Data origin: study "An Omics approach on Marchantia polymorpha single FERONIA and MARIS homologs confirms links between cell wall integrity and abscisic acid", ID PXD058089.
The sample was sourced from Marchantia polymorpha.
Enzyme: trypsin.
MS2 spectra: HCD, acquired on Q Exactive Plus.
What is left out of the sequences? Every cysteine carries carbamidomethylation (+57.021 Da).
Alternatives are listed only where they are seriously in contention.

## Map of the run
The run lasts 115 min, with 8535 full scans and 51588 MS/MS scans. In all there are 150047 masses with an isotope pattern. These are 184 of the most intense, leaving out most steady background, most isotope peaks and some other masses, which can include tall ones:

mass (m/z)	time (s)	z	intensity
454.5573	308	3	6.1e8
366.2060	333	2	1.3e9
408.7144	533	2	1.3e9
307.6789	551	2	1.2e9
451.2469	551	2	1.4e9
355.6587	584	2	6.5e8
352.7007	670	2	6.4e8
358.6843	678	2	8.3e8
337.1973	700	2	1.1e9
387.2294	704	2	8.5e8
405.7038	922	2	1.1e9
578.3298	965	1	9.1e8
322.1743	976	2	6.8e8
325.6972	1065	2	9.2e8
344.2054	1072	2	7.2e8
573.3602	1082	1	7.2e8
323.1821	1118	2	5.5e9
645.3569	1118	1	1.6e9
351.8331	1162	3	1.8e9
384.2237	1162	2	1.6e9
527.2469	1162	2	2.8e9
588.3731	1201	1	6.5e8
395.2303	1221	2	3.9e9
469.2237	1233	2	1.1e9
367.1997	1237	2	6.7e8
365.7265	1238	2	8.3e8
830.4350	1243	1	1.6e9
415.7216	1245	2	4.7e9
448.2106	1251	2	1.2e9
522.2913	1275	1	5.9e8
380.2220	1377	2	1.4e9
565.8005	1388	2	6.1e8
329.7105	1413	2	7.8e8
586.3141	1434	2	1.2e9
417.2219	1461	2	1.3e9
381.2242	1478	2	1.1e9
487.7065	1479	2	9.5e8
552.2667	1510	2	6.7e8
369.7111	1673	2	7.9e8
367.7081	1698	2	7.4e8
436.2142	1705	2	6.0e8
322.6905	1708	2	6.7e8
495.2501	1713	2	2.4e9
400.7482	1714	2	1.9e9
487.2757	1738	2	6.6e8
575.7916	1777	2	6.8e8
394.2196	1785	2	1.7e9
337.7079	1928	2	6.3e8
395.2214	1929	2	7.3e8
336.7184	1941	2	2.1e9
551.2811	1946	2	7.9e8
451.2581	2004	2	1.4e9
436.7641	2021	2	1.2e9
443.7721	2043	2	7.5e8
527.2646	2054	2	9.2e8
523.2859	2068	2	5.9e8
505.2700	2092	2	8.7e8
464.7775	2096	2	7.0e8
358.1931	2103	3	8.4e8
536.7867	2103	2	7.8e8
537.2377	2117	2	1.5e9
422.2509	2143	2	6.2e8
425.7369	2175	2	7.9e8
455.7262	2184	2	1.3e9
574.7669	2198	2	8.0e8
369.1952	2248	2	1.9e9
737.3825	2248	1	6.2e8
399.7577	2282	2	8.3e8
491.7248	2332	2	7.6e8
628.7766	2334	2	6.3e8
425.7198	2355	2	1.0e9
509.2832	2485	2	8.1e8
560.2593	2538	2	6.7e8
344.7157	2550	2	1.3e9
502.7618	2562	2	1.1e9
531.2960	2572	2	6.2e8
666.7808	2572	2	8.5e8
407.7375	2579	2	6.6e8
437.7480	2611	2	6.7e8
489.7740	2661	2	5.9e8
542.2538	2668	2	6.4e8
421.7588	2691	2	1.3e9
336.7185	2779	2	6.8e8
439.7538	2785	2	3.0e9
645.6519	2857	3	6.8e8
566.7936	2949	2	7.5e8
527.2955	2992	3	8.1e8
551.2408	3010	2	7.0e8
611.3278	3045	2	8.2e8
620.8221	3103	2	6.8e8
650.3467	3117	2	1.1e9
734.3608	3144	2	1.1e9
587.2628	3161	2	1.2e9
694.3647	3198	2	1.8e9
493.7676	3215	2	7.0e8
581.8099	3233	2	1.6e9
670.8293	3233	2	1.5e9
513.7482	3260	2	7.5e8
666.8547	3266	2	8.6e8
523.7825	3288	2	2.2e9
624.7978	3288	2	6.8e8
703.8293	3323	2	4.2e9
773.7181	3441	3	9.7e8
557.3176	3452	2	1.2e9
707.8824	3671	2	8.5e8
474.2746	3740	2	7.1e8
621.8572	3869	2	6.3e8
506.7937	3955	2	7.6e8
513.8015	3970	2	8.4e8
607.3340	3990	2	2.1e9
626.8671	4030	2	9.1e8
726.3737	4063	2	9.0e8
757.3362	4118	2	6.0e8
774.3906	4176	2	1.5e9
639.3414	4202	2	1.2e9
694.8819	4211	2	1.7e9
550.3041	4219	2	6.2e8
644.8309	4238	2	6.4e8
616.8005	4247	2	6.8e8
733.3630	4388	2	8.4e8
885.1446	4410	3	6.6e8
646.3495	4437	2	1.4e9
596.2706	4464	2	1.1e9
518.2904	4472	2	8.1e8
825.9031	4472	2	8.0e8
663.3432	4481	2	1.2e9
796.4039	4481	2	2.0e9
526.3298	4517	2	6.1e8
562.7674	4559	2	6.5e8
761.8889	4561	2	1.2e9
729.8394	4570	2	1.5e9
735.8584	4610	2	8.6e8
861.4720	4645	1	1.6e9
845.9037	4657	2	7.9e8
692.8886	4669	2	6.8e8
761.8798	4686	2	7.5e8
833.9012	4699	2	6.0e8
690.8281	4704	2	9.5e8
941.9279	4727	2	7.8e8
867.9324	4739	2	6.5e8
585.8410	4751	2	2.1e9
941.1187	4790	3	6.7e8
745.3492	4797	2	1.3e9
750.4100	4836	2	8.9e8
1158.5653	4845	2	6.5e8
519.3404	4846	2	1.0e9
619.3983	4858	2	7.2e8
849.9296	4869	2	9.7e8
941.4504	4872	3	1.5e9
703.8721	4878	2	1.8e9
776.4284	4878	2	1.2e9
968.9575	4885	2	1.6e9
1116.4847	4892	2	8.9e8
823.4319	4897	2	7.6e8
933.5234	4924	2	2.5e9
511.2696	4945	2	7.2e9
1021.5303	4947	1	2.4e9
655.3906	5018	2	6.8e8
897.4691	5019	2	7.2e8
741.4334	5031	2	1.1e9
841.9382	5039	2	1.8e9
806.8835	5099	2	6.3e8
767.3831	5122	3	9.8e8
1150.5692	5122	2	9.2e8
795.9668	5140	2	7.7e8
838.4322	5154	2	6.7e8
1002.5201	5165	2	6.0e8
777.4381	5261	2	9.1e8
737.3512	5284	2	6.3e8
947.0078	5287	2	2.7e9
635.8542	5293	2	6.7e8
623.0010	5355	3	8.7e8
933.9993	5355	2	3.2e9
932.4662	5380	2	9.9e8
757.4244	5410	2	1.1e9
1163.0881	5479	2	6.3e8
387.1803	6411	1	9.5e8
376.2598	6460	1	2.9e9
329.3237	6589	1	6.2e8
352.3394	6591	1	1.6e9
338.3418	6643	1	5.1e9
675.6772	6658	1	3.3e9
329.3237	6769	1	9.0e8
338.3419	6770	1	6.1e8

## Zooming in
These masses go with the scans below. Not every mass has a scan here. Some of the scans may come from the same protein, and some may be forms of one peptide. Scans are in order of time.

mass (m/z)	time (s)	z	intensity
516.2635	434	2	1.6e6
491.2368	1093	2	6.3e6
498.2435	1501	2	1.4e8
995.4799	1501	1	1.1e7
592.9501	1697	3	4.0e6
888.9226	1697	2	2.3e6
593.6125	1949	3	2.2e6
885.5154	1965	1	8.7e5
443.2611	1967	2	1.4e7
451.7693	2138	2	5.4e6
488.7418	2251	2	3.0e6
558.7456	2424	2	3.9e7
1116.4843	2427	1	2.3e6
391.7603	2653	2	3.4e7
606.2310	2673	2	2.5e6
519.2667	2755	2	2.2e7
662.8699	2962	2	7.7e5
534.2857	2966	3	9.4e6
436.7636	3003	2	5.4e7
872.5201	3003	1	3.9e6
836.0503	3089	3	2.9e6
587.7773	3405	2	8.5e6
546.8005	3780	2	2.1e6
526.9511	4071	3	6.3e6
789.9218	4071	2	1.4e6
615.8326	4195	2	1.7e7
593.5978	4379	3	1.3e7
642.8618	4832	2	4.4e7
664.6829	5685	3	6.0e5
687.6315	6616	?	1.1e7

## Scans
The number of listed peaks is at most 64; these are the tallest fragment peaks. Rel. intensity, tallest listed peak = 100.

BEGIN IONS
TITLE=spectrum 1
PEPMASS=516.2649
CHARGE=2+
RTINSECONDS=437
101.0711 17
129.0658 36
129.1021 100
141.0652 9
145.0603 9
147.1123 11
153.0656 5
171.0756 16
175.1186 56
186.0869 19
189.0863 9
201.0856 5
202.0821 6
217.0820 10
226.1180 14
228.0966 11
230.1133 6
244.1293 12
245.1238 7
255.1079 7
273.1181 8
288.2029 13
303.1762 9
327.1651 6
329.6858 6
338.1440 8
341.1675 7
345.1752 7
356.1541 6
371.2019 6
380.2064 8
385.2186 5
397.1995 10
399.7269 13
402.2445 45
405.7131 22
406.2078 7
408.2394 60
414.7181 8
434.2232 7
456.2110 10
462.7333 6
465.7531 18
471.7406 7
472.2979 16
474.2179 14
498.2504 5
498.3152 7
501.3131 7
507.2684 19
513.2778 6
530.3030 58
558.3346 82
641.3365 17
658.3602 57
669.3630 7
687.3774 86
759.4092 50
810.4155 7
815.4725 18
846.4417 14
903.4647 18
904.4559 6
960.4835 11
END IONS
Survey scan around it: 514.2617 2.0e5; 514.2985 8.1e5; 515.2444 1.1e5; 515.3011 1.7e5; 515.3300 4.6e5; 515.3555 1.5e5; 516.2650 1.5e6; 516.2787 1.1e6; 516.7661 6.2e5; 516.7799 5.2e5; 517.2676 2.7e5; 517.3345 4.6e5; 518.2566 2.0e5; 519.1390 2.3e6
What it could be:
* AGGSTQQNIR	high, 99%
Protein: ENTH domain-containing protein (MARPO_0072s0094, A0A2R6WND7)
Assignments: a2 (101.0711) | b2 (129.0658) | int GS (145.0603) | int ST-H2O (171.0756) | y1 (175.1186) | b3 (186.0869) | int ST (189.0863) | int GGS (202.0821) | int TQ (230.1133) | a4 (245.1238) | b4-H2O (255.1079) | b4 (273.1181) | y2 (288.2029) | y5^2+ (329.6858) | b5-H2O (356.1541) | y6-H2O^2+ (371.2019) | y6^2+ (380.2064) | y3-NH3 (385.2186) | y3 (402.2445) | y7-H2O^2+ (414.7181) | y9-H2O^2+ (471.7406) | y4-NH3 (513.2778) | y4 (530.3030) | y5-NH3 (641.3365) | y5 (658.3602) | y6 (759.4092) | y7 (846.4417) | y8 (903.4647) | y9 (960.4835)
Apparently also in the isolation window: TDKEGVVQR, 2+, precursor 516.28. Ions: b2 (217.0820) | y2 (303.1762) | b3 (345.1752) | b4 (474.2179) | y4 (501.3131) | y5 (558.3346) | y6 (687.3774) | y7 (815.4725)

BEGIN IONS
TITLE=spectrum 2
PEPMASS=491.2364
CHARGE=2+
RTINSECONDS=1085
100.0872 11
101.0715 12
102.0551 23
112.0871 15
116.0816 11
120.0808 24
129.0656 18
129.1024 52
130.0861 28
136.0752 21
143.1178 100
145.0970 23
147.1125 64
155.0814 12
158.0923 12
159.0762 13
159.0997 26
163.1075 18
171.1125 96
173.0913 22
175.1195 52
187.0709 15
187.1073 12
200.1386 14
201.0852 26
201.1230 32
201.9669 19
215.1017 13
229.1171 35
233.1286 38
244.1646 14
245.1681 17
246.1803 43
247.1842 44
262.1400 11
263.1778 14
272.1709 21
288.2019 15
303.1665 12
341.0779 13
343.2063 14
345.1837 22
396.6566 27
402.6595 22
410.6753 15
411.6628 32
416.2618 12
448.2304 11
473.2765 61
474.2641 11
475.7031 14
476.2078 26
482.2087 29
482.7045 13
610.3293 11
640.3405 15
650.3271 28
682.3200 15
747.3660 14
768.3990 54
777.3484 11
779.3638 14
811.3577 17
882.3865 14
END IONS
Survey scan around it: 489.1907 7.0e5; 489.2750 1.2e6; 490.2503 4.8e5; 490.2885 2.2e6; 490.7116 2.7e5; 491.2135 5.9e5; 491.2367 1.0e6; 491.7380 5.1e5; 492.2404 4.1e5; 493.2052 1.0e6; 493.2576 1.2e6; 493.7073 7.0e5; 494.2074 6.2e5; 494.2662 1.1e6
What it could be: no peptide assigned

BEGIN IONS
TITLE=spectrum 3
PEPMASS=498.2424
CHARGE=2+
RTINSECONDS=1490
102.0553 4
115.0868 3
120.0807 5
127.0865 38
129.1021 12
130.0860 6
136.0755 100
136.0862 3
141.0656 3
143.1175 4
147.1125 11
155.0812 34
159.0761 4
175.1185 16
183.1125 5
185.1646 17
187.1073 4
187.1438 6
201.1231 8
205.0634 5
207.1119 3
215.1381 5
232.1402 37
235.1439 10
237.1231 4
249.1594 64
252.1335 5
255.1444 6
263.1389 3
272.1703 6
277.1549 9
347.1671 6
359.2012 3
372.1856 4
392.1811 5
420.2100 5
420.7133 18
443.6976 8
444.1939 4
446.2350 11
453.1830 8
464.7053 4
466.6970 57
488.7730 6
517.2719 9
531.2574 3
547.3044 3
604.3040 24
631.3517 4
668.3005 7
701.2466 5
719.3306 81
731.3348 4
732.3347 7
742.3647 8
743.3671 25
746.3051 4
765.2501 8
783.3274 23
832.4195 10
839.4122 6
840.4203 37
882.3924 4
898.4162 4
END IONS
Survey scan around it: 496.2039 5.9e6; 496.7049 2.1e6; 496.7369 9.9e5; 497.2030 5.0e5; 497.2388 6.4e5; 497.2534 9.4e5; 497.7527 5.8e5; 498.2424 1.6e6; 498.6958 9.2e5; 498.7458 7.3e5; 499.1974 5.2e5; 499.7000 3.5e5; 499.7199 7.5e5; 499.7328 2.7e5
What it could be:
* YLDSASSPR	high, 99%
Protein: DUF7032 domain-containing protein (AXG93_441s1100, A0A176W2T5)
Assignments: Y immonium (136.0755) | int SA-H2O (141.0656) | int SA (159.0761) | y1 (175.1185) | a2 (249.1594) | y2-NH3 (255.1444) | y2 (272.1703) | b2 (277.1549) | y3 (359.2012) | b3 (392.1811) | y4 (446.2350) | y5 (517.2719) | y6 (604.3040) | y7 (719.3306) | y8 (832.4195)

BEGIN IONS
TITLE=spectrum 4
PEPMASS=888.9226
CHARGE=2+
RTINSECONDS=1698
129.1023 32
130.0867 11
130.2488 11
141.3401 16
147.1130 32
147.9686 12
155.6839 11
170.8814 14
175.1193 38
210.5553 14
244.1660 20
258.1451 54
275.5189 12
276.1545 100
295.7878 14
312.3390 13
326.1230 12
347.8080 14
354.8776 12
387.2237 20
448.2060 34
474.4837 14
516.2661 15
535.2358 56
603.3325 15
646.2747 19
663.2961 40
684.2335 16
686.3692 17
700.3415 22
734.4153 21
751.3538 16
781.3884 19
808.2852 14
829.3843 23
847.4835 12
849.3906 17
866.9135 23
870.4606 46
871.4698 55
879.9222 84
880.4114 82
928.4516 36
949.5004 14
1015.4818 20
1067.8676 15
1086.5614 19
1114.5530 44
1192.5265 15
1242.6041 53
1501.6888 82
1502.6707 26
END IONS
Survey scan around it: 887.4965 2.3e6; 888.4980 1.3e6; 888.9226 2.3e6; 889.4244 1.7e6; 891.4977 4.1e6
What it could be:
* TNGGVRDEVSVQSGDEK	high, 99%
Protein: ATP-dependent 6-phosphofructokinase (PFK, A0A176W1R0)
Assignments: y1-H2O (129.1023) | y1-NH3 (130.0867) | y1 (147.1130) | y2-H2O (258.1451) | y2 (276.1545) | y4 (448.2060) | y5 (535.2358) | y6-NH3 (646.2747) | y6 (663.2961) | b7 (700.3415) | b15^2+ (751.3538) | y15^2+ (781.3884) | b8 (829.3843) | y8 (849.3906) | parent-H2O^2+ (879.9222) | parent-NH3^2+ (880.4114) | b9 (928.4516) | b10 (1015.4818) | a11 (1086.5614) | b11 (1114.5530) | y11 (1192.5265) | b12 (1242.6041) | b15 (1501.6888)

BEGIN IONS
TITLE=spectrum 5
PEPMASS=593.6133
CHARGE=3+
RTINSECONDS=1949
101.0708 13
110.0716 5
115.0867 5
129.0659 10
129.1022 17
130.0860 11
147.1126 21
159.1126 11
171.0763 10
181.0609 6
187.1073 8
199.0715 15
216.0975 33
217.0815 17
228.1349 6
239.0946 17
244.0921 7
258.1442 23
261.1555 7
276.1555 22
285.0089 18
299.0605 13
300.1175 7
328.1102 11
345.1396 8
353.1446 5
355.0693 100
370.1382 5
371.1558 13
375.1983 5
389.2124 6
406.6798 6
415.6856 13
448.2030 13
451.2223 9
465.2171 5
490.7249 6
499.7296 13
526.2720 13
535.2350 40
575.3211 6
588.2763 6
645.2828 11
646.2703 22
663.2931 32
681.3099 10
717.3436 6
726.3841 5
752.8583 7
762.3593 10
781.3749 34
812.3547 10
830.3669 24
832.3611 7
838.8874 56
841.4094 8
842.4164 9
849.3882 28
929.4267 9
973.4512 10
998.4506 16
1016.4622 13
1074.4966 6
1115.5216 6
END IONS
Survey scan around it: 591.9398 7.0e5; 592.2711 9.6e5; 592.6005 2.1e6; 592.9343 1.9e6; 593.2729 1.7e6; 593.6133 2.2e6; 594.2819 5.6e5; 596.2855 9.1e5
What it could be:
* TN[+0.9840]GGVRDEVSVQSGDEK isolated at M+1	fairly high, 90%
Protein: ATP-dependent 6-phosphofructokinase (PFK, A0A176W1R0)
Assignments: Q immonium (101.0708) | y1-H2O (129.1022) | y1-NH3 (130.0860) | y1 (147.1126) | int VS-CO (159.1126) | int VS (187.1073) | b2-H2O (199.0715) | int QS (216.0975) | b2 (217.0815) | int VQ (228.1349) | y2-H2O (258.1442) | y2 (276.1555) | b8-H2O^2+ (406.6798) | b8^2+ (415.6856) | y4 (448.2030) | b9^2+ (465.2171) | b10-H2O^2+ (499.7296) | y5 (535.2350) | y6-H2O (645.2828) | y6-NH3 (646.2703) | y6 (663.2931) | y14^2+ (752.8583) | y7 (762.3593) | y15^2+ (781.3749) | b8-H2O (812.3547) | b8 (830.3669) | y8-NH3 (832.3611) | y16^2+ (838.8874) | y8 (849.3882) | b9 (929.4267) | b10-H2O (998.4506) | b10 (1016.4622) | b11 (1115.5216)

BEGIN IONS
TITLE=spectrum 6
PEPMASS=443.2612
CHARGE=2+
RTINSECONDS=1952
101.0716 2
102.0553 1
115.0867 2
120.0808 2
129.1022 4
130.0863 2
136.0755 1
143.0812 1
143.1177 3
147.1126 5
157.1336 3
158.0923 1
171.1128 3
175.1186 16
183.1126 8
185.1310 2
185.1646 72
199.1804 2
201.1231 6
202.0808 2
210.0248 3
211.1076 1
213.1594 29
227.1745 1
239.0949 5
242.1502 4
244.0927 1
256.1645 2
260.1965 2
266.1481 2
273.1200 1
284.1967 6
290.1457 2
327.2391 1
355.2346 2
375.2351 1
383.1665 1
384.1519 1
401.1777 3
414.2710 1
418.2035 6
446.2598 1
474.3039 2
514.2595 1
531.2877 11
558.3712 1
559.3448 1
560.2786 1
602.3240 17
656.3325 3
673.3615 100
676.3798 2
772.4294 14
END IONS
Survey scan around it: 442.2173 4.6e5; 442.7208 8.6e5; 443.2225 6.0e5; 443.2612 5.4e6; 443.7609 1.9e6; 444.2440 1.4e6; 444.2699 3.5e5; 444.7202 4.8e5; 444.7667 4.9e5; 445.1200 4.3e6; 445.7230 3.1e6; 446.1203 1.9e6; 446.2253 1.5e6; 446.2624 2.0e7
What it could be:
* IVAAIQDR	high, 99%
Protein: ATP-dependent 6-phosphofructokinase (PFK, A0A176W1R0)
Assignments: Q immonium (101.0716) | int AA-CO (115.0867) | int AA (143.0812) | int VA-CO (143.1177) | y1-NH3 (158.0923) | int VA (171.1128) | y1 (175.1186) | a2 (185.1646) | b2 (213.1594) | int IQ (242.1502) | int QD (244.0927) | int AAI (256.1645) | y4^2+ (266.1481) | y2-NH3 (273.1200) | b3 (284.1967) | y2 (290.1457) | a4 (327.2391) | b4 (355.2346) | y3-NH3 (401.1777) | y3 (418.2035) | y4-NH3 (514.2595) | y4 (531.2877) | y5 (602.3240) | y6-NH3 (656.3325) | y6 (673.3615) | y7 (772.4294)

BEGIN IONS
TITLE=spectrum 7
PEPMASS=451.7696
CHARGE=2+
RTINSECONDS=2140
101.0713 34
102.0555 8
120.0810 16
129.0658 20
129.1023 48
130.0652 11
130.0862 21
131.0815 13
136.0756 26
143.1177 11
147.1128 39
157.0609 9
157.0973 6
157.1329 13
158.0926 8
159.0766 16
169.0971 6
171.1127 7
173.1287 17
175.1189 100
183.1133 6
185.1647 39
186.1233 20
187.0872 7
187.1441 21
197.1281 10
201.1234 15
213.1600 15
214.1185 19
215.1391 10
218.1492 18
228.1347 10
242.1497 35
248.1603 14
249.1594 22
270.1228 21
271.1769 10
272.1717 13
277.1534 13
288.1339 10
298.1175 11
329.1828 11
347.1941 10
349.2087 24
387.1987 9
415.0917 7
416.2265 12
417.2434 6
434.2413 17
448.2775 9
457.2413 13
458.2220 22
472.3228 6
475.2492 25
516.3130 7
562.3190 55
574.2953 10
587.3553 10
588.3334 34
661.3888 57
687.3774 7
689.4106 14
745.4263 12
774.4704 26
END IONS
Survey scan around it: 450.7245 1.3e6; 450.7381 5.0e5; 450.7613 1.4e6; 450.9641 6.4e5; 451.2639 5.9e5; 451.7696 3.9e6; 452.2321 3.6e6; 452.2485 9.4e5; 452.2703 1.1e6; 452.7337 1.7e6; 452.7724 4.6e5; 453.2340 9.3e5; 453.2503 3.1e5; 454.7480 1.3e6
What it could be:
* GALVNVTTK	high, 99%
Protein: Uncharacterized protein (AXG93_3218s1190, A0A176WH45)
Assignments: a2 (101.0713) | b2 (129.0658) | y1-H2O (129.1023) | y1-NH3 (130.0862) | y1 (147.1128) | b3 (242.1497) | y2 (248.1603) | y3 (349.2087) | y4 (448.2775) | y5 (562.3190) | y6 (661.3888) | y7 (774.4704)

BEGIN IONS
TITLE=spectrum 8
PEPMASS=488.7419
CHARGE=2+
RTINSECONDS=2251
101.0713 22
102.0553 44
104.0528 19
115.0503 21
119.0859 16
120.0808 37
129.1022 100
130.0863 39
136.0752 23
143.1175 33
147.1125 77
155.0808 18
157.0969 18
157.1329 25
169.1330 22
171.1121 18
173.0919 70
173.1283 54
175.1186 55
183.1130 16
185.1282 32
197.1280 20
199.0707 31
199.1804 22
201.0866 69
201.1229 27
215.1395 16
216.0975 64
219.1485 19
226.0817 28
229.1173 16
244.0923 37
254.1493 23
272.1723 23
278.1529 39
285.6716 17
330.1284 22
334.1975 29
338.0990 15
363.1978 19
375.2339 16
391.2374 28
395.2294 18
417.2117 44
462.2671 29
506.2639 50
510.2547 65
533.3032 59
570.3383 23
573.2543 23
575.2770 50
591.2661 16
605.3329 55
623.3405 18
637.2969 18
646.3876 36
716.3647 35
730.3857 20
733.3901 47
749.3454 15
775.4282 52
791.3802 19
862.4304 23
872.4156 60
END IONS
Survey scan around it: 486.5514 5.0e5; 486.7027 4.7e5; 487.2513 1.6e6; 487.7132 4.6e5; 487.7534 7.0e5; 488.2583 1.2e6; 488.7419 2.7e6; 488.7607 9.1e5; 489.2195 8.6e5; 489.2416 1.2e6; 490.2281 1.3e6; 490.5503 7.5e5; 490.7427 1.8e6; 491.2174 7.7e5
What it could be:
* NEQVDLMK	high, 99%
Protein: Single-stranded DNA binding protein Ssb-like OB fold domain-containing protein (AXG93_583s1020, A0A176W285)
Assignments: Q immonium (101.0713) | E immonium (102.0553) | M immonium (104.0528) | y1-H2O (129.1022) | y1-NH3 (130.0863) | y1 (147.1125) | a2 (216.0975) | b2-H2O (226.0817) | b2 (244.0923) | y2 (278.1529) | y3 (391.2374) | y4 (506.2639) | y5 (605.3329) | y6-NH3 (716.3647) | y6 (733.3901) | y7 (862.4304)

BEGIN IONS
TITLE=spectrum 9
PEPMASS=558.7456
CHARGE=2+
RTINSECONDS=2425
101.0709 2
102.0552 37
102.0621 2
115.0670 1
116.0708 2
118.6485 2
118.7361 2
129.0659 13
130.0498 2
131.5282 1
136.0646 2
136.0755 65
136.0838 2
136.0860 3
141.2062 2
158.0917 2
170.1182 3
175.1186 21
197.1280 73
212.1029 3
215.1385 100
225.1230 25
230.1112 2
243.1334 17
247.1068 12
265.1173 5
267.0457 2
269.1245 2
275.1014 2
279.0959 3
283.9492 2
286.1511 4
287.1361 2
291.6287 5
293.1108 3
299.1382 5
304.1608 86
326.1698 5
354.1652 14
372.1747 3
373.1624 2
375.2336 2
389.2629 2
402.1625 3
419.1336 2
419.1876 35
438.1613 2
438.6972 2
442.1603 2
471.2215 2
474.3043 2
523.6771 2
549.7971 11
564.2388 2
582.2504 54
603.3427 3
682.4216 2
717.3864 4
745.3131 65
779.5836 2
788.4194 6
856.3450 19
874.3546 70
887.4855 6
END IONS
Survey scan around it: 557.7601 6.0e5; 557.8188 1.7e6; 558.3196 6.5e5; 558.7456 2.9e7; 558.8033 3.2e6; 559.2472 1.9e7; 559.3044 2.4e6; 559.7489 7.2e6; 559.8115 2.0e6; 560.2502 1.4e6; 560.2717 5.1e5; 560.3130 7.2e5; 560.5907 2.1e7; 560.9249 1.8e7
What it could be:
* EIEYYDER	high, 99%
Protein: ENTH domain-containing protein (MARPO_0072s0094, A0A2R6WND7)
Assignments: a1 (102.0552) | Y immonium (136.0755) | y1-NH3 (158.0917) | y1 (175.1186) | a2 (215.1385) | b2-H2O (225.1230) | b2 (243.1334) | int EY-CO (265.1173) | int EY-H2O (275.1014) | int YD (279.0959) | y2-H2O (286.1511) | y2-NH3 (287.1361) | y4^2+ (291.6287) | int EY (293.1108) | y2 (304.1608) | b3-H2O (354.1652) | b3 (372.1747) | y5^2+ (373.1624) | y3-NH3 (402.1625) | y3 (419.1876) | int YYD (442.1603) | y4-H2O (564.2388) | y4 (582.2504) | y5 (745.3131) | y6-H2O (856.3450) | y6 (874.3546)

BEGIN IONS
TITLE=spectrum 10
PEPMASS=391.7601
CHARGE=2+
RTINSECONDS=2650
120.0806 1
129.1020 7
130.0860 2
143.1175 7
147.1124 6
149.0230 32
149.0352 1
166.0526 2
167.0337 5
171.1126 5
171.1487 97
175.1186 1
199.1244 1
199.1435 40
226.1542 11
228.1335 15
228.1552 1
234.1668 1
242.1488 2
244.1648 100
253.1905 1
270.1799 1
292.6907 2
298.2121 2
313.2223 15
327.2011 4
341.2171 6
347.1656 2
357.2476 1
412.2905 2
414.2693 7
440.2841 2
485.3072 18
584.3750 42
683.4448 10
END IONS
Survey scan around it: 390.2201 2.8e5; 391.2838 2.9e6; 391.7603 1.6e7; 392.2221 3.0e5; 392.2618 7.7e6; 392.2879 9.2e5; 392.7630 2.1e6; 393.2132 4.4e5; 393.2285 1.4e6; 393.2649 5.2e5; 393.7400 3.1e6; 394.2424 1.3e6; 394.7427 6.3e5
What it could be:
* VVVAGIPK	high, 99%
Protein: ATP-dependent 6-phosphofructokinase (PFK, A0A176W1R0)
Assignments: y1-H2O (129.1020) | y1-NH3 (130.0860) | int VA-CO (143.1175) | y1 (147.1124) | int VA (171.1126) | a2 (171.1487) | y4-NH3^2+ (199.1244) | b2 (199.1435) | y2-H2O (226.1542) | int VAG (228.1335) | int AGI (242.1488) | y2 (244.1648) | int VVA (270.1799) | y6^2+ (292.6907) | b3 (298.2121) | int VVAG (327.2011) | int VAGI (341.2171) | y3 (357.2476) | y4 (414.2693) | y5 (485.3072) | y6 (584.3750) | y7 (683.4448)

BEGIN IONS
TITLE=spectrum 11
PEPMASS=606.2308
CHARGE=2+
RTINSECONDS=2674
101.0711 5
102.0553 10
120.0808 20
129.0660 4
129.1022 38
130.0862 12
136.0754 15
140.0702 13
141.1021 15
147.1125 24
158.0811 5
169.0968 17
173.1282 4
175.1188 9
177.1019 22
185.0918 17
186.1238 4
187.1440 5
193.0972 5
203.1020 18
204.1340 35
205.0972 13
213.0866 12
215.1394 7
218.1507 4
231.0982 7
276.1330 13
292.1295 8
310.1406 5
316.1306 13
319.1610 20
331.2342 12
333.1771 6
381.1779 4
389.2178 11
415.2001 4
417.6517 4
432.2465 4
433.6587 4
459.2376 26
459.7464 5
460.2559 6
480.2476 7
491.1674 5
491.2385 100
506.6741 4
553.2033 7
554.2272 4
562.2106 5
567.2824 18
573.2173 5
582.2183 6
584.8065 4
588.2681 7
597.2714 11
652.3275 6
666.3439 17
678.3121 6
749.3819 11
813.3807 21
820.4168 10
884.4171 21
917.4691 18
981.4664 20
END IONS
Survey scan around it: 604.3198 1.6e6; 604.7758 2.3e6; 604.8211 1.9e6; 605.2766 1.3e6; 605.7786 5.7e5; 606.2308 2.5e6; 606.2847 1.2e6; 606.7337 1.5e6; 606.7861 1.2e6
What it could be: no confident match
Part of the spectrum fits: ETPAM[+15.9949]VSFGEK, 2+, precursor 606.29. Ions: y1 (147.1125) | b2 (231.0982) | y3 (333.1771) | y4 (480.2476) | y6 (666.3439) | y7 (813.3807) | y8 (884.4171) | y9 (981.4664)

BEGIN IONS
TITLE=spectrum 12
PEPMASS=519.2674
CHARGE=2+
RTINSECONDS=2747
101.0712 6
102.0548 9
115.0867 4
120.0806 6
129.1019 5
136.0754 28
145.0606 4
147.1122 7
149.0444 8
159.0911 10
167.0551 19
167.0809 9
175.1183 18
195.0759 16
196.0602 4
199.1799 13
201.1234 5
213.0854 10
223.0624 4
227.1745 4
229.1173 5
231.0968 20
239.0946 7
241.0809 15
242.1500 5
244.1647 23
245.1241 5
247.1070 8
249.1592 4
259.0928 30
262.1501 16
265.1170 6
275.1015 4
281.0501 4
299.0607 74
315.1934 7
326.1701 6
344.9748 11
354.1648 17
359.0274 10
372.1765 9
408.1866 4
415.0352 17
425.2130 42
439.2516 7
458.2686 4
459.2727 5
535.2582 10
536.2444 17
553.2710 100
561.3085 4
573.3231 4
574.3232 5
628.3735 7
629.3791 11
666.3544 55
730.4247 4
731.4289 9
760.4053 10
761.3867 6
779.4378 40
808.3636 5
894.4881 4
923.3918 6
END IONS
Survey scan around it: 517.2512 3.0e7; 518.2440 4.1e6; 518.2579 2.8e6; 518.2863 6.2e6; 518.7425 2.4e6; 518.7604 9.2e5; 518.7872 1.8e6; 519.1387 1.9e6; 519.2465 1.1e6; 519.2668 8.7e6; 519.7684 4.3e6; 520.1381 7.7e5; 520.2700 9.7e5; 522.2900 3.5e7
What it could be:
* EELIQYSR	high, 99%
Protein: ENTH domain-containing protein (MARPO_0072s0094, A0A2R6WND7)
Assignments: Q immonium (101.0712) | a1 (102.0548) | Y immonium (136.0754) | y1 (175.1183) | int LI-CO (199.1799) | int LI (227.1745) | a2 (231.0968) | b2-H2O (241.0809) | int IQ (242.1500) | y2-NH3 (245.1241) | b2 (259.0928) | y2 (262.1501) | b3-H2O (354.1648) | b3 (372.1765) | y3-NH3 (408.1866) | y3 (425.2130) | y4-H2O (535.2582) | y4-NH3 (536.2444) | y4 (553.2710) | y5 (666.3544) | y6 (779.4378)

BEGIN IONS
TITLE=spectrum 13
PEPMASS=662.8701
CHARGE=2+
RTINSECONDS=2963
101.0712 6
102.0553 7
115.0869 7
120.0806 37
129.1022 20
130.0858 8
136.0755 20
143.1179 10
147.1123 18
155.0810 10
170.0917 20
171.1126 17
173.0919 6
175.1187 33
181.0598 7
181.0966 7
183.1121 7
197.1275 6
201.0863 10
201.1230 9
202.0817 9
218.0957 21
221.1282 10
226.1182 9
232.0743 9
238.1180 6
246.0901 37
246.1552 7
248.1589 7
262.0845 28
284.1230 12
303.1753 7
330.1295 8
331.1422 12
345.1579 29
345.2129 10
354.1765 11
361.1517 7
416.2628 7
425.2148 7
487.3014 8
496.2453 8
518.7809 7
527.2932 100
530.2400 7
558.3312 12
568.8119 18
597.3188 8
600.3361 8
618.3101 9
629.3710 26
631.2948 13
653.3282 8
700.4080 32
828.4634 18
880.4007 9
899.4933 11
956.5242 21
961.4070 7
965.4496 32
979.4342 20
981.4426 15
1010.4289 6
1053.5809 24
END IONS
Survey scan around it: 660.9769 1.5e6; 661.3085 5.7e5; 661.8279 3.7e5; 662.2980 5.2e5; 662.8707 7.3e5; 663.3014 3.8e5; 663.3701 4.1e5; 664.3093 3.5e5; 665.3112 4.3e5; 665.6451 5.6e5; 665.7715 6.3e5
What it could be:
* IGTPGAQAAAAGAIR	high, 99%
Protein: DUF7032 domain-containing protein (AXG93_441s1100, A0A176W2T5)
Assignments: Q immonium (101.0712) | a2 (143.1179) | b2 (171.1126) | y1 (175.1187) | int PGA (226.1182) | int PGAQ (354.1765) | y4 (416.2628) | int PGAQA (425.2148) | y5 (487.3014) | y12-NH3^2+ (518.7809) | y12^2+ (527.2932) | y6 (558.3312) | y13-H2O^2+ (568.8119) | y14-H2O^2+ (597.3188) | y7 (629.3710) | y8 (700.4080) | y9 (828.4634) | y10 (899.4933) | y11 (956.5242) | y12 (1053.5809)

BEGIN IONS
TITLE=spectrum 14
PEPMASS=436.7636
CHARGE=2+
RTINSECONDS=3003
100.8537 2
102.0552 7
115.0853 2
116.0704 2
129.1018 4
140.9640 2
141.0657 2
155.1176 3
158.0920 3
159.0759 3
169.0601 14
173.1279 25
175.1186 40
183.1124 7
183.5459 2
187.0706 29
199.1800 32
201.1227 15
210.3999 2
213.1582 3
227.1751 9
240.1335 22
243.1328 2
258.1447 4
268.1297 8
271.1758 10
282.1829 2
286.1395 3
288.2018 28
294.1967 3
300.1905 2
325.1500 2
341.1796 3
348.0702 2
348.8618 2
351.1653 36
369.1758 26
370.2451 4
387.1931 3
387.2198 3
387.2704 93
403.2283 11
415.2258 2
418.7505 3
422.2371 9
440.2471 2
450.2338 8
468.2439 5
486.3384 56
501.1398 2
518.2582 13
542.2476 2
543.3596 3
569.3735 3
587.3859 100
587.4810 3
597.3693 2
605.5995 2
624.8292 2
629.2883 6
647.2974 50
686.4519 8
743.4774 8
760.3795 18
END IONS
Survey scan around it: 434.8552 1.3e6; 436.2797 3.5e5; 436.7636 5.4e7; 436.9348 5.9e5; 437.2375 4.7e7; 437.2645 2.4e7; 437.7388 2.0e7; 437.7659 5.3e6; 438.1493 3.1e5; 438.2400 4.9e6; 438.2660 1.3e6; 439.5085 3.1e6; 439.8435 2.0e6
What it could be:
* EGVTVVLR	high, 99%
Protein: Single-stranded DNA binding protein Ssb-like OB fold domain-containing protein (AXG93_583s1020, A0A176W285)
Assignments: a1 (102.0552) | y1-NH3 (158.0920) | a2 (159.0759) | b2-H2O (169.0601) | int VT-CO (173.1279) | y1 (175.1186) | int VT-H2O (183.1124) | b2 (187.0706) | int VT (201.1227) | int VL (213.1582) | a3 (258.1447) | b3-H2O (268.1297) | y2-NH3 (271.1758) | int VTV-H2O (282.1829) | b3 (286.1395) | y2 (288.2018) | y5^2+ (294.1967) | int VTV (300.1905) | b4-H2O (369.1758) | y3-NH3 (370.2451) | y3 (387.2704) | b5-H2O (468.2439) | y4 (486.3384) | y5-H2O (569.3735) | y5 (587.3859) | y6 (686.4519) | y7 (743.4774)

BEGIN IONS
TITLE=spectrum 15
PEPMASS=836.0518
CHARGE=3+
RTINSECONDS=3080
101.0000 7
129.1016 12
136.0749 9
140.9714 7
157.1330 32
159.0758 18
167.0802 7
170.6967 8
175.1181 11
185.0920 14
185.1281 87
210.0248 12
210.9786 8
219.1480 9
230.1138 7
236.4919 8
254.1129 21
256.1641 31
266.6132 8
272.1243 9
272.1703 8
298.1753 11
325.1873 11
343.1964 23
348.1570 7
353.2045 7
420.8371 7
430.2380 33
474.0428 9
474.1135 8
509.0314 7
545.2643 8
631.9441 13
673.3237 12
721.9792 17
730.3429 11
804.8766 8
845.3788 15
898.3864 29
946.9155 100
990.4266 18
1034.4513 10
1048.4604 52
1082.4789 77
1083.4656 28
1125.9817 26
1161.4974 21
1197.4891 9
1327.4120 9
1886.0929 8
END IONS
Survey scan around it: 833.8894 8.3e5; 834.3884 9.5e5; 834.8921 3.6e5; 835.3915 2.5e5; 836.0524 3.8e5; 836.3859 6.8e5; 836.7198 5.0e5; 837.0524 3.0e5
What it could be:
* IAASPSSPPEYKDDPDYQDASPR	high, 99%
Protein: ENTH domain-containing protein (MARPO_0072s0094, A0A2R6WND7)
Assignments: Y immonium (136.0749) | a2 (157.1330) | int AS (159.0758) | int SP-H2O (167.0802) | y1 (175.1181) | int SP (185.0920) | b2 (185.1281) | int AAS (230.1138) | int SPS-H2O (254.1129) | b3 (256.1641) | int SPS (272.1243) | y2 (272.1703) | b4-H2O (325.1873) | b4 (343.1964) | y4 (430.2380) | y5 (545.2643) | y6 (673.3237) | y15^2+ (898.3864) | y16^2+ (946.9155) | y17^2+ (990.4266) | y9 (1048.4604) | y19^2+ (1082.4789) | y20^2+ (1125.9817) | y21^2+ (1161.4974)

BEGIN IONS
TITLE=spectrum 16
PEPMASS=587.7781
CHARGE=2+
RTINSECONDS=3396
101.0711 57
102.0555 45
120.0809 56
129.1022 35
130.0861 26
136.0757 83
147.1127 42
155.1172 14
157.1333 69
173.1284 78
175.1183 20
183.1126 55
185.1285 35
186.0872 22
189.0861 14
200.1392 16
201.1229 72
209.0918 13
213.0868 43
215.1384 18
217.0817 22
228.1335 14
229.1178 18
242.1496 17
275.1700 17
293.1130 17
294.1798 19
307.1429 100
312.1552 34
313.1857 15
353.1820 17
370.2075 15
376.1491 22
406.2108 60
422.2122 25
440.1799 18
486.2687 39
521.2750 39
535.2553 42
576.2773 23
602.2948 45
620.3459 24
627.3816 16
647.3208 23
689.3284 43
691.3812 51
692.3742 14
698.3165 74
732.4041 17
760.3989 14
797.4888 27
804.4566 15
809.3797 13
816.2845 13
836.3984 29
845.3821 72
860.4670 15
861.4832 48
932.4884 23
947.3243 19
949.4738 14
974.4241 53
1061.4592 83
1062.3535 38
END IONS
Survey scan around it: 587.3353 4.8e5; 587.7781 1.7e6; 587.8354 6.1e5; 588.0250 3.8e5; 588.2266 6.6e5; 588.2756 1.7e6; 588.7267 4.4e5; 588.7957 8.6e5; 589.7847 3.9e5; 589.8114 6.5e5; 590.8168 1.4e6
What it could be:
* LSEFYEVCK	high, 99%
Protein: ENTH domain-containing protein (MARPO_0072s0094, A0A2R6WND7)
Assignments: E immonium (102.0555) | F immonium (120.0809) | y1-H2O (129.1022) | y1-NH3 (130.0861) | Y immonium (136.0757) | y1 (147.1127) | a2 (173.1284) | b2-H2O (183.1126) | int SE-CO (189.0861) | b2 (201.1229) | int SE (217.0817) | int EV (229.1178) | int YE (293.1130) | y2 (307.1429) | b3-H2O (312.1552) | y3 (406.2108) | int EFY (440.1799) | y4 (535.2553) | y5 (698.3165) | y6 (845.3821) | y7 (974.4241) | y8 (1061.4592)
Apparently also in the isolation window: EPLFSPCTPK, 2+, precursor 588.29. Ions: y5 (602.2948) | y6 (689.3284) | y7 (836.3984) | y8 (949.4738)

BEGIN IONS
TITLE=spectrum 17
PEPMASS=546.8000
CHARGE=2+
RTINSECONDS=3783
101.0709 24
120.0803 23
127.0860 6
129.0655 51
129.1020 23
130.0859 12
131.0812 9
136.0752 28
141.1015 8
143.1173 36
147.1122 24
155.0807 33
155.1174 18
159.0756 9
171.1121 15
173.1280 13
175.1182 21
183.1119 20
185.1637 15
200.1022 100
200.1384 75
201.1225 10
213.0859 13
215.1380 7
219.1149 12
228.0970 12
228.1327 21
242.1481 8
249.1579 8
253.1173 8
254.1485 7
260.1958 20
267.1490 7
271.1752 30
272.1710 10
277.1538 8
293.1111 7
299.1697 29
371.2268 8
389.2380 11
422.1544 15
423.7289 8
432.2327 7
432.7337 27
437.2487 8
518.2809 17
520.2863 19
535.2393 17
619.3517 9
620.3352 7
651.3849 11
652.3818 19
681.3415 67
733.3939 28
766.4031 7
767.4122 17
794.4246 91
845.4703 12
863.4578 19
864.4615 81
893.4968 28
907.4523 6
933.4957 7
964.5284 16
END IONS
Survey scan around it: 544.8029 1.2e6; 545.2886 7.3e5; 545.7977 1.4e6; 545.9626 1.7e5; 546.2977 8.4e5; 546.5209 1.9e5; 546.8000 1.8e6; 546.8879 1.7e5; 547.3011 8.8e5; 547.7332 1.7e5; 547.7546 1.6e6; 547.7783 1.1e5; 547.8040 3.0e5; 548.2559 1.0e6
What it could be:
* GAAVIYEELK	high, 99%
Protein: ATP-dependent 6-phosphofructokinase (PFK, A0A176W1R0)
Assignments: a2 (101.0709) | b2 (129.0655) | y1-H2O (129.1020) | y1-NH3 (130.0859) | Y immonium (136.0752) | y1 (147.1122) | b3 (200.1022) | int AAV (242.1481) | y2 (260.1958) | a4 (271.1752) | b4 (299.1697) | y3-H2O (371.2268) | y3 (389.2380) | int YEE (422.1544) | y4 (518.2809) | int IYEE (535.2393) | y5 (681.3415) | y6 (794.4246) | y7 (893.4968) | y8 (964.5284)

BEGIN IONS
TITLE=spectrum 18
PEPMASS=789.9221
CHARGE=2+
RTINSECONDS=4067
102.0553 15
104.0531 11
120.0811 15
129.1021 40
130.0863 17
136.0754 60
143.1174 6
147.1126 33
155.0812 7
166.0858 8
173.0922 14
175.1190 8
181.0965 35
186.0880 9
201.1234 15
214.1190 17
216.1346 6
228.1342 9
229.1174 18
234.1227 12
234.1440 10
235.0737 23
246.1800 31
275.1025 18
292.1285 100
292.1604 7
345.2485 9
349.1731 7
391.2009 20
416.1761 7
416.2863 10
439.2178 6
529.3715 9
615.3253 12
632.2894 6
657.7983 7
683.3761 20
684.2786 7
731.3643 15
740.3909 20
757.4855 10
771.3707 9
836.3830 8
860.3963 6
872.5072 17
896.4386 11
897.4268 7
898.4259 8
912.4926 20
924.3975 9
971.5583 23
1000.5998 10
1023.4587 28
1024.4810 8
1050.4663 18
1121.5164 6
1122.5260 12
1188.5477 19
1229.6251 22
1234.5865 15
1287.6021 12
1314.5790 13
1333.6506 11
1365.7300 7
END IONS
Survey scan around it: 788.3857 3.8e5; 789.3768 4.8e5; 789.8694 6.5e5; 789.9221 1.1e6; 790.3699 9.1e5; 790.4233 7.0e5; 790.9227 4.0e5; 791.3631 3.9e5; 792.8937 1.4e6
What it could be:
* VNSDYKDLDIAVVK	high, 99%
Protein: ENTH domain-containing protein (MARPO_0072s0094, A0A2R6WND7)
Assignments: y1-H2O (129.1021) | y1-NH3 (130.0863) | Y immonium (136.0754) | y1 (147.1126) | b2 (214.1190) | y2 (246.1800) | y3 (345.2485) | b4 (416.1761) | y4 (416.2863) | y5 (529.3715) | y12^2+ (683.3761) | y13^2+ (740.3909) | y7 (757.4855) | y8 (872.5072) | y9 (1000.5998) | b9 (1050.4663) | b11 (1234.5865) | b12 (1333.6506) | y12 (1365.7300)

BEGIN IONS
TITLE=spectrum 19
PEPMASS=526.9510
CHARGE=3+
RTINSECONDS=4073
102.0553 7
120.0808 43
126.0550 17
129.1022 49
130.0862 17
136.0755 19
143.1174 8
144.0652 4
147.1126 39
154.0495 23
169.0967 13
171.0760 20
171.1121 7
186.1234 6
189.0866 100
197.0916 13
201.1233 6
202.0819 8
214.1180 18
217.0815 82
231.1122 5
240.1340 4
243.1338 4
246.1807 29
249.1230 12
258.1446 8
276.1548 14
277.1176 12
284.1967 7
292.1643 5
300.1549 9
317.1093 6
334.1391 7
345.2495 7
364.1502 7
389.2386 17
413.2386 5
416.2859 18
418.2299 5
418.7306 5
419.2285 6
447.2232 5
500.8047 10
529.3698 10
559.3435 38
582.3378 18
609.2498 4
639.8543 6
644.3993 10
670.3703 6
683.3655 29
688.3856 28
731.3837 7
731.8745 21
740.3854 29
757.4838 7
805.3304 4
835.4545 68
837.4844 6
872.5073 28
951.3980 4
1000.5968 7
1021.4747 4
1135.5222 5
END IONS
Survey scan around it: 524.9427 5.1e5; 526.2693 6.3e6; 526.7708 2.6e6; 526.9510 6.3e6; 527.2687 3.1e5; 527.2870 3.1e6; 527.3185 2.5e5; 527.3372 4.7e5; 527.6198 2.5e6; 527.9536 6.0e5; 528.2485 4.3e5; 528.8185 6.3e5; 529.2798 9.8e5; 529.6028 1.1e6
Same neutral mass as scan 18, at another charge and at about the same time. Recurring here: scan 18's y3, y4, y5, y7, y8, y9, y12^2+ and y13^2+.
What it could be:
* VNSDYKDLDIAVVK	high, 99%
Protein: ENTH domain-containing protein (MARPO_0072s0094, A0A2R6WND7)
Assignments: y1-H2O (129.1022) | y1-NH3 (130.0862) | Y immonium (136.0755) | y1 (147.1126) | a2 (186.1234) | b2-NH3 (197.0916) | b2 (214.1180) | y2 (246.1807) | int IAV (284.1967) | int DIA (300.1549) | int NSD (317.1093) | y3 (345.2495) | int LDIA (413.2386) | y4 (416.2859) | y9^2+ (500.8047) | y5 (529.3698) | y10^2+ (582.3378) | y11^2+ (639.8543) | y6 (644.3993) | y12^2+ (683.3655) | y13-H2O^2+ (731.3837) | y13-NH3^2+ (731.8745) | y13^2+ (740.3854) | y7 (757.4838) | b7-NH3 (805.3304) | y8 (872.5073) | y9 (1000.5968)
Apparently also in the isolation window: SEFEGLLEK, 2+, precursor 526.27. Ions: b2 (217.0815) | y2 (276.1548) | b3 (364.1502) | y3 (389.2386) | y5 (559.3435) | y6 (688.3856) | y7 (835.4545)

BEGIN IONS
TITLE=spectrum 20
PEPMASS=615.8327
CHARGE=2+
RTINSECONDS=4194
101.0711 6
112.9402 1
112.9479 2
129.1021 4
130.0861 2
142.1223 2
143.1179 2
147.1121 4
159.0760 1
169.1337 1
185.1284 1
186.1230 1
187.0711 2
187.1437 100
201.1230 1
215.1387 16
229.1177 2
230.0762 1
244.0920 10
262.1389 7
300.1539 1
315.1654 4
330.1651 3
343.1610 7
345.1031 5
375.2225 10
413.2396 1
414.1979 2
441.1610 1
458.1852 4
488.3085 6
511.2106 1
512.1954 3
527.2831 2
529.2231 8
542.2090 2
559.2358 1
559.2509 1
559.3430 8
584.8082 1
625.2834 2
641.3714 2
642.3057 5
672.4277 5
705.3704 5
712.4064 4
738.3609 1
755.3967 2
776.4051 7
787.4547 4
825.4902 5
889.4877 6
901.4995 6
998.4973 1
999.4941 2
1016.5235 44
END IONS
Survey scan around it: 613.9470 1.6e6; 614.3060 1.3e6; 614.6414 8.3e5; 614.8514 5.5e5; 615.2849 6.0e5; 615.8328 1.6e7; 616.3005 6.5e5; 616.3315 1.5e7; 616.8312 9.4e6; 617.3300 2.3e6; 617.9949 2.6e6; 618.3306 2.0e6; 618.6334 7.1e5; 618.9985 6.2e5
What it could be:
* TIDNDIAIIDK	high, 99%
Protein: ATP-dependent 6-phosphofructokinase (PFK, A0A176W1R0)
Assignments: y1-H2O (129.1021) | y1-NH3 (130.0861) | y1 (147.1121) | int IA (185.1284) | a2 (187.1437) | int ID-CO (201.1230) | b2 (215.1387) | int ID (229.1177) | int DN (230.0762) | y2 (262.1389) | int DIA (300.1539) | b3 (330.1651) | int IDN (343.1610) | int DND (345.1031) | y3 (375.2225) | int DIAI (413.2396) | int NDIA (414.1979) | int IDND (458.1852) | y4 (488.3085) | b5-NH3 (542.2090) | b5 (559.2358) | y5 (559.3430) | y6 (672.4277) | y7 (787.4547) | y8 (901.4995) | y9-NH3 (999.4941) | y9 (1016.5235)

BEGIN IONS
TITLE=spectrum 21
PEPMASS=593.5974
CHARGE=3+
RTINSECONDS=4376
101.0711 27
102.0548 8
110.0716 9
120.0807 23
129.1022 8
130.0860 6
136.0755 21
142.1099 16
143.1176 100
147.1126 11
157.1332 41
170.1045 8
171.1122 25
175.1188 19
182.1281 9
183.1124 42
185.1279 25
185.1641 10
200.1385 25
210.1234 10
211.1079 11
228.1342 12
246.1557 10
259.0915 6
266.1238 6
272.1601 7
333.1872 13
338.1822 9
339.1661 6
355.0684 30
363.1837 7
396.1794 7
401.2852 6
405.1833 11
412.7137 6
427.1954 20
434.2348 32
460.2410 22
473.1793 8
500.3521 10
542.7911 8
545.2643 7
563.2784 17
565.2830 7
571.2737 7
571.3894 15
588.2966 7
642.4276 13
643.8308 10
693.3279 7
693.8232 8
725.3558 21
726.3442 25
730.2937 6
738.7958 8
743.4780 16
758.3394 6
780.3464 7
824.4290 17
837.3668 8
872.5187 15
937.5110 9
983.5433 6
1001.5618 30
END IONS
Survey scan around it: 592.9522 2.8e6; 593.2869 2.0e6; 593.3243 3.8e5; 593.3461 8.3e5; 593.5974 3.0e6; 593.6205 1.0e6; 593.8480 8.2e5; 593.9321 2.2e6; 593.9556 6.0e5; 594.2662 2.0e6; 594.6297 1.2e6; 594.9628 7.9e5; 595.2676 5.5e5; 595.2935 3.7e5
What it could be: no reliable match

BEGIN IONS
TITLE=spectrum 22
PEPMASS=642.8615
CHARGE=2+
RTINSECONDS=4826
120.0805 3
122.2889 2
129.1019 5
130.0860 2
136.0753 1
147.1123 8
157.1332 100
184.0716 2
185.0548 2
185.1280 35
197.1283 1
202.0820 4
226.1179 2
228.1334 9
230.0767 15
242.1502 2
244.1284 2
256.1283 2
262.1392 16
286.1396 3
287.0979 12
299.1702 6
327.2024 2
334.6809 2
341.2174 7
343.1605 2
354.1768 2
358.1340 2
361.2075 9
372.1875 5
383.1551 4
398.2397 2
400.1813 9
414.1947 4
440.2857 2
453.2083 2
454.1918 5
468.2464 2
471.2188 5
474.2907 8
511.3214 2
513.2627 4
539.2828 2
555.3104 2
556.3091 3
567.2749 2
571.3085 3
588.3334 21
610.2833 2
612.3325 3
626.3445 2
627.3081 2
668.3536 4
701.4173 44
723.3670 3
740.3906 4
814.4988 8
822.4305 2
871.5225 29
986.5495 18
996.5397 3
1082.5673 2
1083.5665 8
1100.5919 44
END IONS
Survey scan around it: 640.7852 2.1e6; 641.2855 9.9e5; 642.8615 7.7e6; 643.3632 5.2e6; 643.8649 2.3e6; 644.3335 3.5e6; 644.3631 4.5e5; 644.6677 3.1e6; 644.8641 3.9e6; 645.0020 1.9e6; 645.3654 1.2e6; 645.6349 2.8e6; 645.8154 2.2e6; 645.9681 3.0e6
What it could be:
* AINDGIINLVDK	high, 99%
Protein: ENTH domain-containing protein (MARPO_0072s0094, A0A2R6WND7)
Assignments: y1-H2O (129.1019) | y1-NH3 (130.0860) | y1 (147.1123) | a2 (157.1332) | b2 (185.1280) | int ND-CO (202.0820) | int IN (228.1334) | int ND (230.0767) | y2-H2O (244.1284) | y2 (262.1392) | int DGI (286.1396) | int NDG (287.0979) | b3 (299.1702) | int NLV (327.2024) | int IIN (341.2174) | int IND (343.1605) | y3 (361.2075) | int GIIN (398.2397) | int INDG (400.1813) | b4 (414.1947) | int INLV (440.2857) | b5-H2O (453.2083) | b5-NH3 (454.1918) | b5 (471.2188) | y4 (474.2907) | b6-NH3 (567.2749) | y5-NH3 (571.3085) | y5 (588.3334) | y6 (701.4173) | y7 (814.4988) | y8 (871.5225) | y9 (986.5495) | y10-NH3 (1083.5665) | y10 (1100.5919)

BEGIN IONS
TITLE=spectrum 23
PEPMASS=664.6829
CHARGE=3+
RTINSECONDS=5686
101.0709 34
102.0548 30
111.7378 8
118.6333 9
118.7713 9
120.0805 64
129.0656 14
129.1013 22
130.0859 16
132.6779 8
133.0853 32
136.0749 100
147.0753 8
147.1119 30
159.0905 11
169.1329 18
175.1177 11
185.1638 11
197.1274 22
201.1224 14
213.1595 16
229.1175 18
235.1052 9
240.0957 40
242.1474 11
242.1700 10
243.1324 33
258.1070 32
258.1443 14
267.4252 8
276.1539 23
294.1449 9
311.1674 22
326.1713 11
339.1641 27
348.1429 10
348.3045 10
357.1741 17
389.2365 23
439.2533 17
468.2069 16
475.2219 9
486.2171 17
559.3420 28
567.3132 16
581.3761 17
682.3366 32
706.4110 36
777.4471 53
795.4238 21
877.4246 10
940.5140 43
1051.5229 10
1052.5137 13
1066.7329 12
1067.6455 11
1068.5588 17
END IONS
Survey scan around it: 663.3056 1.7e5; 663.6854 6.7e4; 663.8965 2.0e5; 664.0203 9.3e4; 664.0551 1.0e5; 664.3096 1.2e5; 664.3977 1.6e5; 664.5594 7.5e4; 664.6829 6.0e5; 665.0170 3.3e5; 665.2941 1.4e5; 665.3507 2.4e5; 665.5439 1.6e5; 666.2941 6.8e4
What it could be:
* EQVEPVLEQYAFGIIEK	high, 99%
Protein: C2 domain-containing protein (AXG93_1793s1400, A0A176WJ56)
Assignments: Q immonium (101.0709) | a1 (102.0548) | F immonium (120.0805) | y1-H2O (129.1013) | y1-NH3 (130.0859) | Y immonium (136.0749) | y1 (147.1119) | int PV-CO (169.1329) | int VL-CO (185.1638) | int PV (197.1274) | int VE-CO (201.1224) | int VL (213.1595) | int VE (229.1175) | int YA (235.1052) | b2-H2O (240.0957) | int LE (243.1324) | b2 (258.1070) | y2-H2O (258.1443) | y2 (276.1539) | int VEP (326.1713) | b3-H2O (339.1641) | b3 (357.1741) | y3 (389.2365) | int EPVL (439.2533) | b4-H2O (468.2069) | b4 (486.2171) | y5 (559.3420) | int PVLEQ (567.3132) | b6 (682.3366) | y6 (706.4110) | y7 (777.4471) | b7 (795.4238) | y8 (940.5140) | b9 (1052.5137) | y9 (1068.5588)

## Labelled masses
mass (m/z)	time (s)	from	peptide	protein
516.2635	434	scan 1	AGGSTQQNIR	ENTH domain-containing protein (A0A2R6WND7)
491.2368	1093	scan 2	no label	-
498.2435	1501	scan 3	YLDSASSPR	DUF7032 domain-containing protein (A0A176W2T5)
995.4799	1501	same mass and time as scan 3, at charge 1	YLDSASSPR	DUF7032 domain-containing protein (A0A176W2T5)
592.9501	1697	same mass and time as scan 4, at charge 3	TNGGVRDEVSVQSGDEK	PFK
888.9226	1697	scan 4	TNGGVRDEVSVQSGDEK	PFK
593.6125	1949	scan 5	TN[+0.9840]GGVRDEVSVQSGDEK isolated at M+1	PFK
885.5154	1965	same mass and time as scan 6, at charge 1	IVAAIQDR	PFK
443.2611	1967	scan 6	IVAAIQDR	PFK
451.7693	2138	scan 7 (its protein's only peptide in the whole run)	GALVNVTTK	Uncharacterized protein (A0A176WH45) (rests on one peptide)
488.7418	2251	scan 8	NEQVDLMK	Single-stranded DNA binding protein Ssb-like OB fold domain-containing protein (A0A176W285)
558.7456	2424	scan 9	EIEYYDER	ENTH domain-containing protein (A0A2R6WND7)
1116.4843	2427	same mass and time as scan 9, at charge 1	EIEYYDER	ENTH domain-containing protein (A0A2R6WND7)
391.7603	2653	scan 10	VVVAGIPK	PFK
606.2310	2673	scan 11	no label	-
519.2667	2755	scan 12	EELIQYSR	ENTH domain-containing protein (A0A2R6WND7)
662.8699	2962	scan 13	IGTPGAQAAAAGAIR	DUF7032 domain-containing protein (A0A176W2T5)
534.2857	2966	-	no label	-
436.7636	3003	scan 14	EGVTVVLR	Single-stranded DNA binding protein Ssb-like OB fold domain-containing protein (A0A176W285)
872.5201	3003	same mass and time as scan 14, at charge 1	EGVTVVLR	Single-stranded DNA binding protein Ssb-like OB fold domain-containing protein (A0A176W285)
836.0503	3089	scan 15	IAASPSSPPEYKDDPDYQDASPR	ENTH domain-containing protein (A0A2R6WND7)
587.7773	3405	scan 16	LSEFYEVCK	ENTH domain-containing protein (A0A2R6WND7)
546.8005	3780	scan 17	GAAVIYEELK	PFK
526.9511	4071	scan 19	VNSDYKDLDIAVVK	ENTH domain-containing protein (A0A2R6WND7)
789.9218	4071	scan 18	VNSDYKDLDIAVVK	ENTH domain-containing protein (A0A2R6WND7)
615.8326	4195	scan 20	TIDNDIAIIDK	PFK
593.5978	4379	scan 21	no label	-
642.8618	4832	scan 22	AINDGIINLVDK	ENTH domain-containing protein (A0A2R6WND7)
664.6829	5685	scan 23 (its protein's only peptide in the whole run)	EQVEPVLEQYAFGIIEK	C2 domain-containing protein (A0A176WJ56) (rests on one peptide)
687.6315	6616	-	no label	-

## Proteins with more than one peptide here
- Scans 1, 9, 12, 15, 16, 18, 19 and 22: 7 peptides of ENTH domain-containing protein (MARPO_0072s0094, A0A2R6WND7). These scans cover residues 2-11, 28-41, 111-118, 230-241, 267-275, 315-322 and 330-352 of its 591 residues.
- Scans 3 and 13: 2 peptides of DUF7032 domain-containing protein (AXG93_441s1100, A0A176W2T5). These scans cover residues 295-309 and 375-383 of its 627 residues.
- Scans 4, 5, 6, 10, 17 and 20: 5 peptides of ATP-dependent 6-phosphofructokinase (PFK, A0A176W1R0). These scans cover residues 263-270, 286-295, 301-319 and 579-595 of its 690 residues.
- Scans 8 and 14: 2 peptides of Single-stranded DNA binding protein Ssb-like OB fold domain-containing protein (AXG93_583s1020, A0A176W285). These scans cover residues 178-193 of its 243 residues.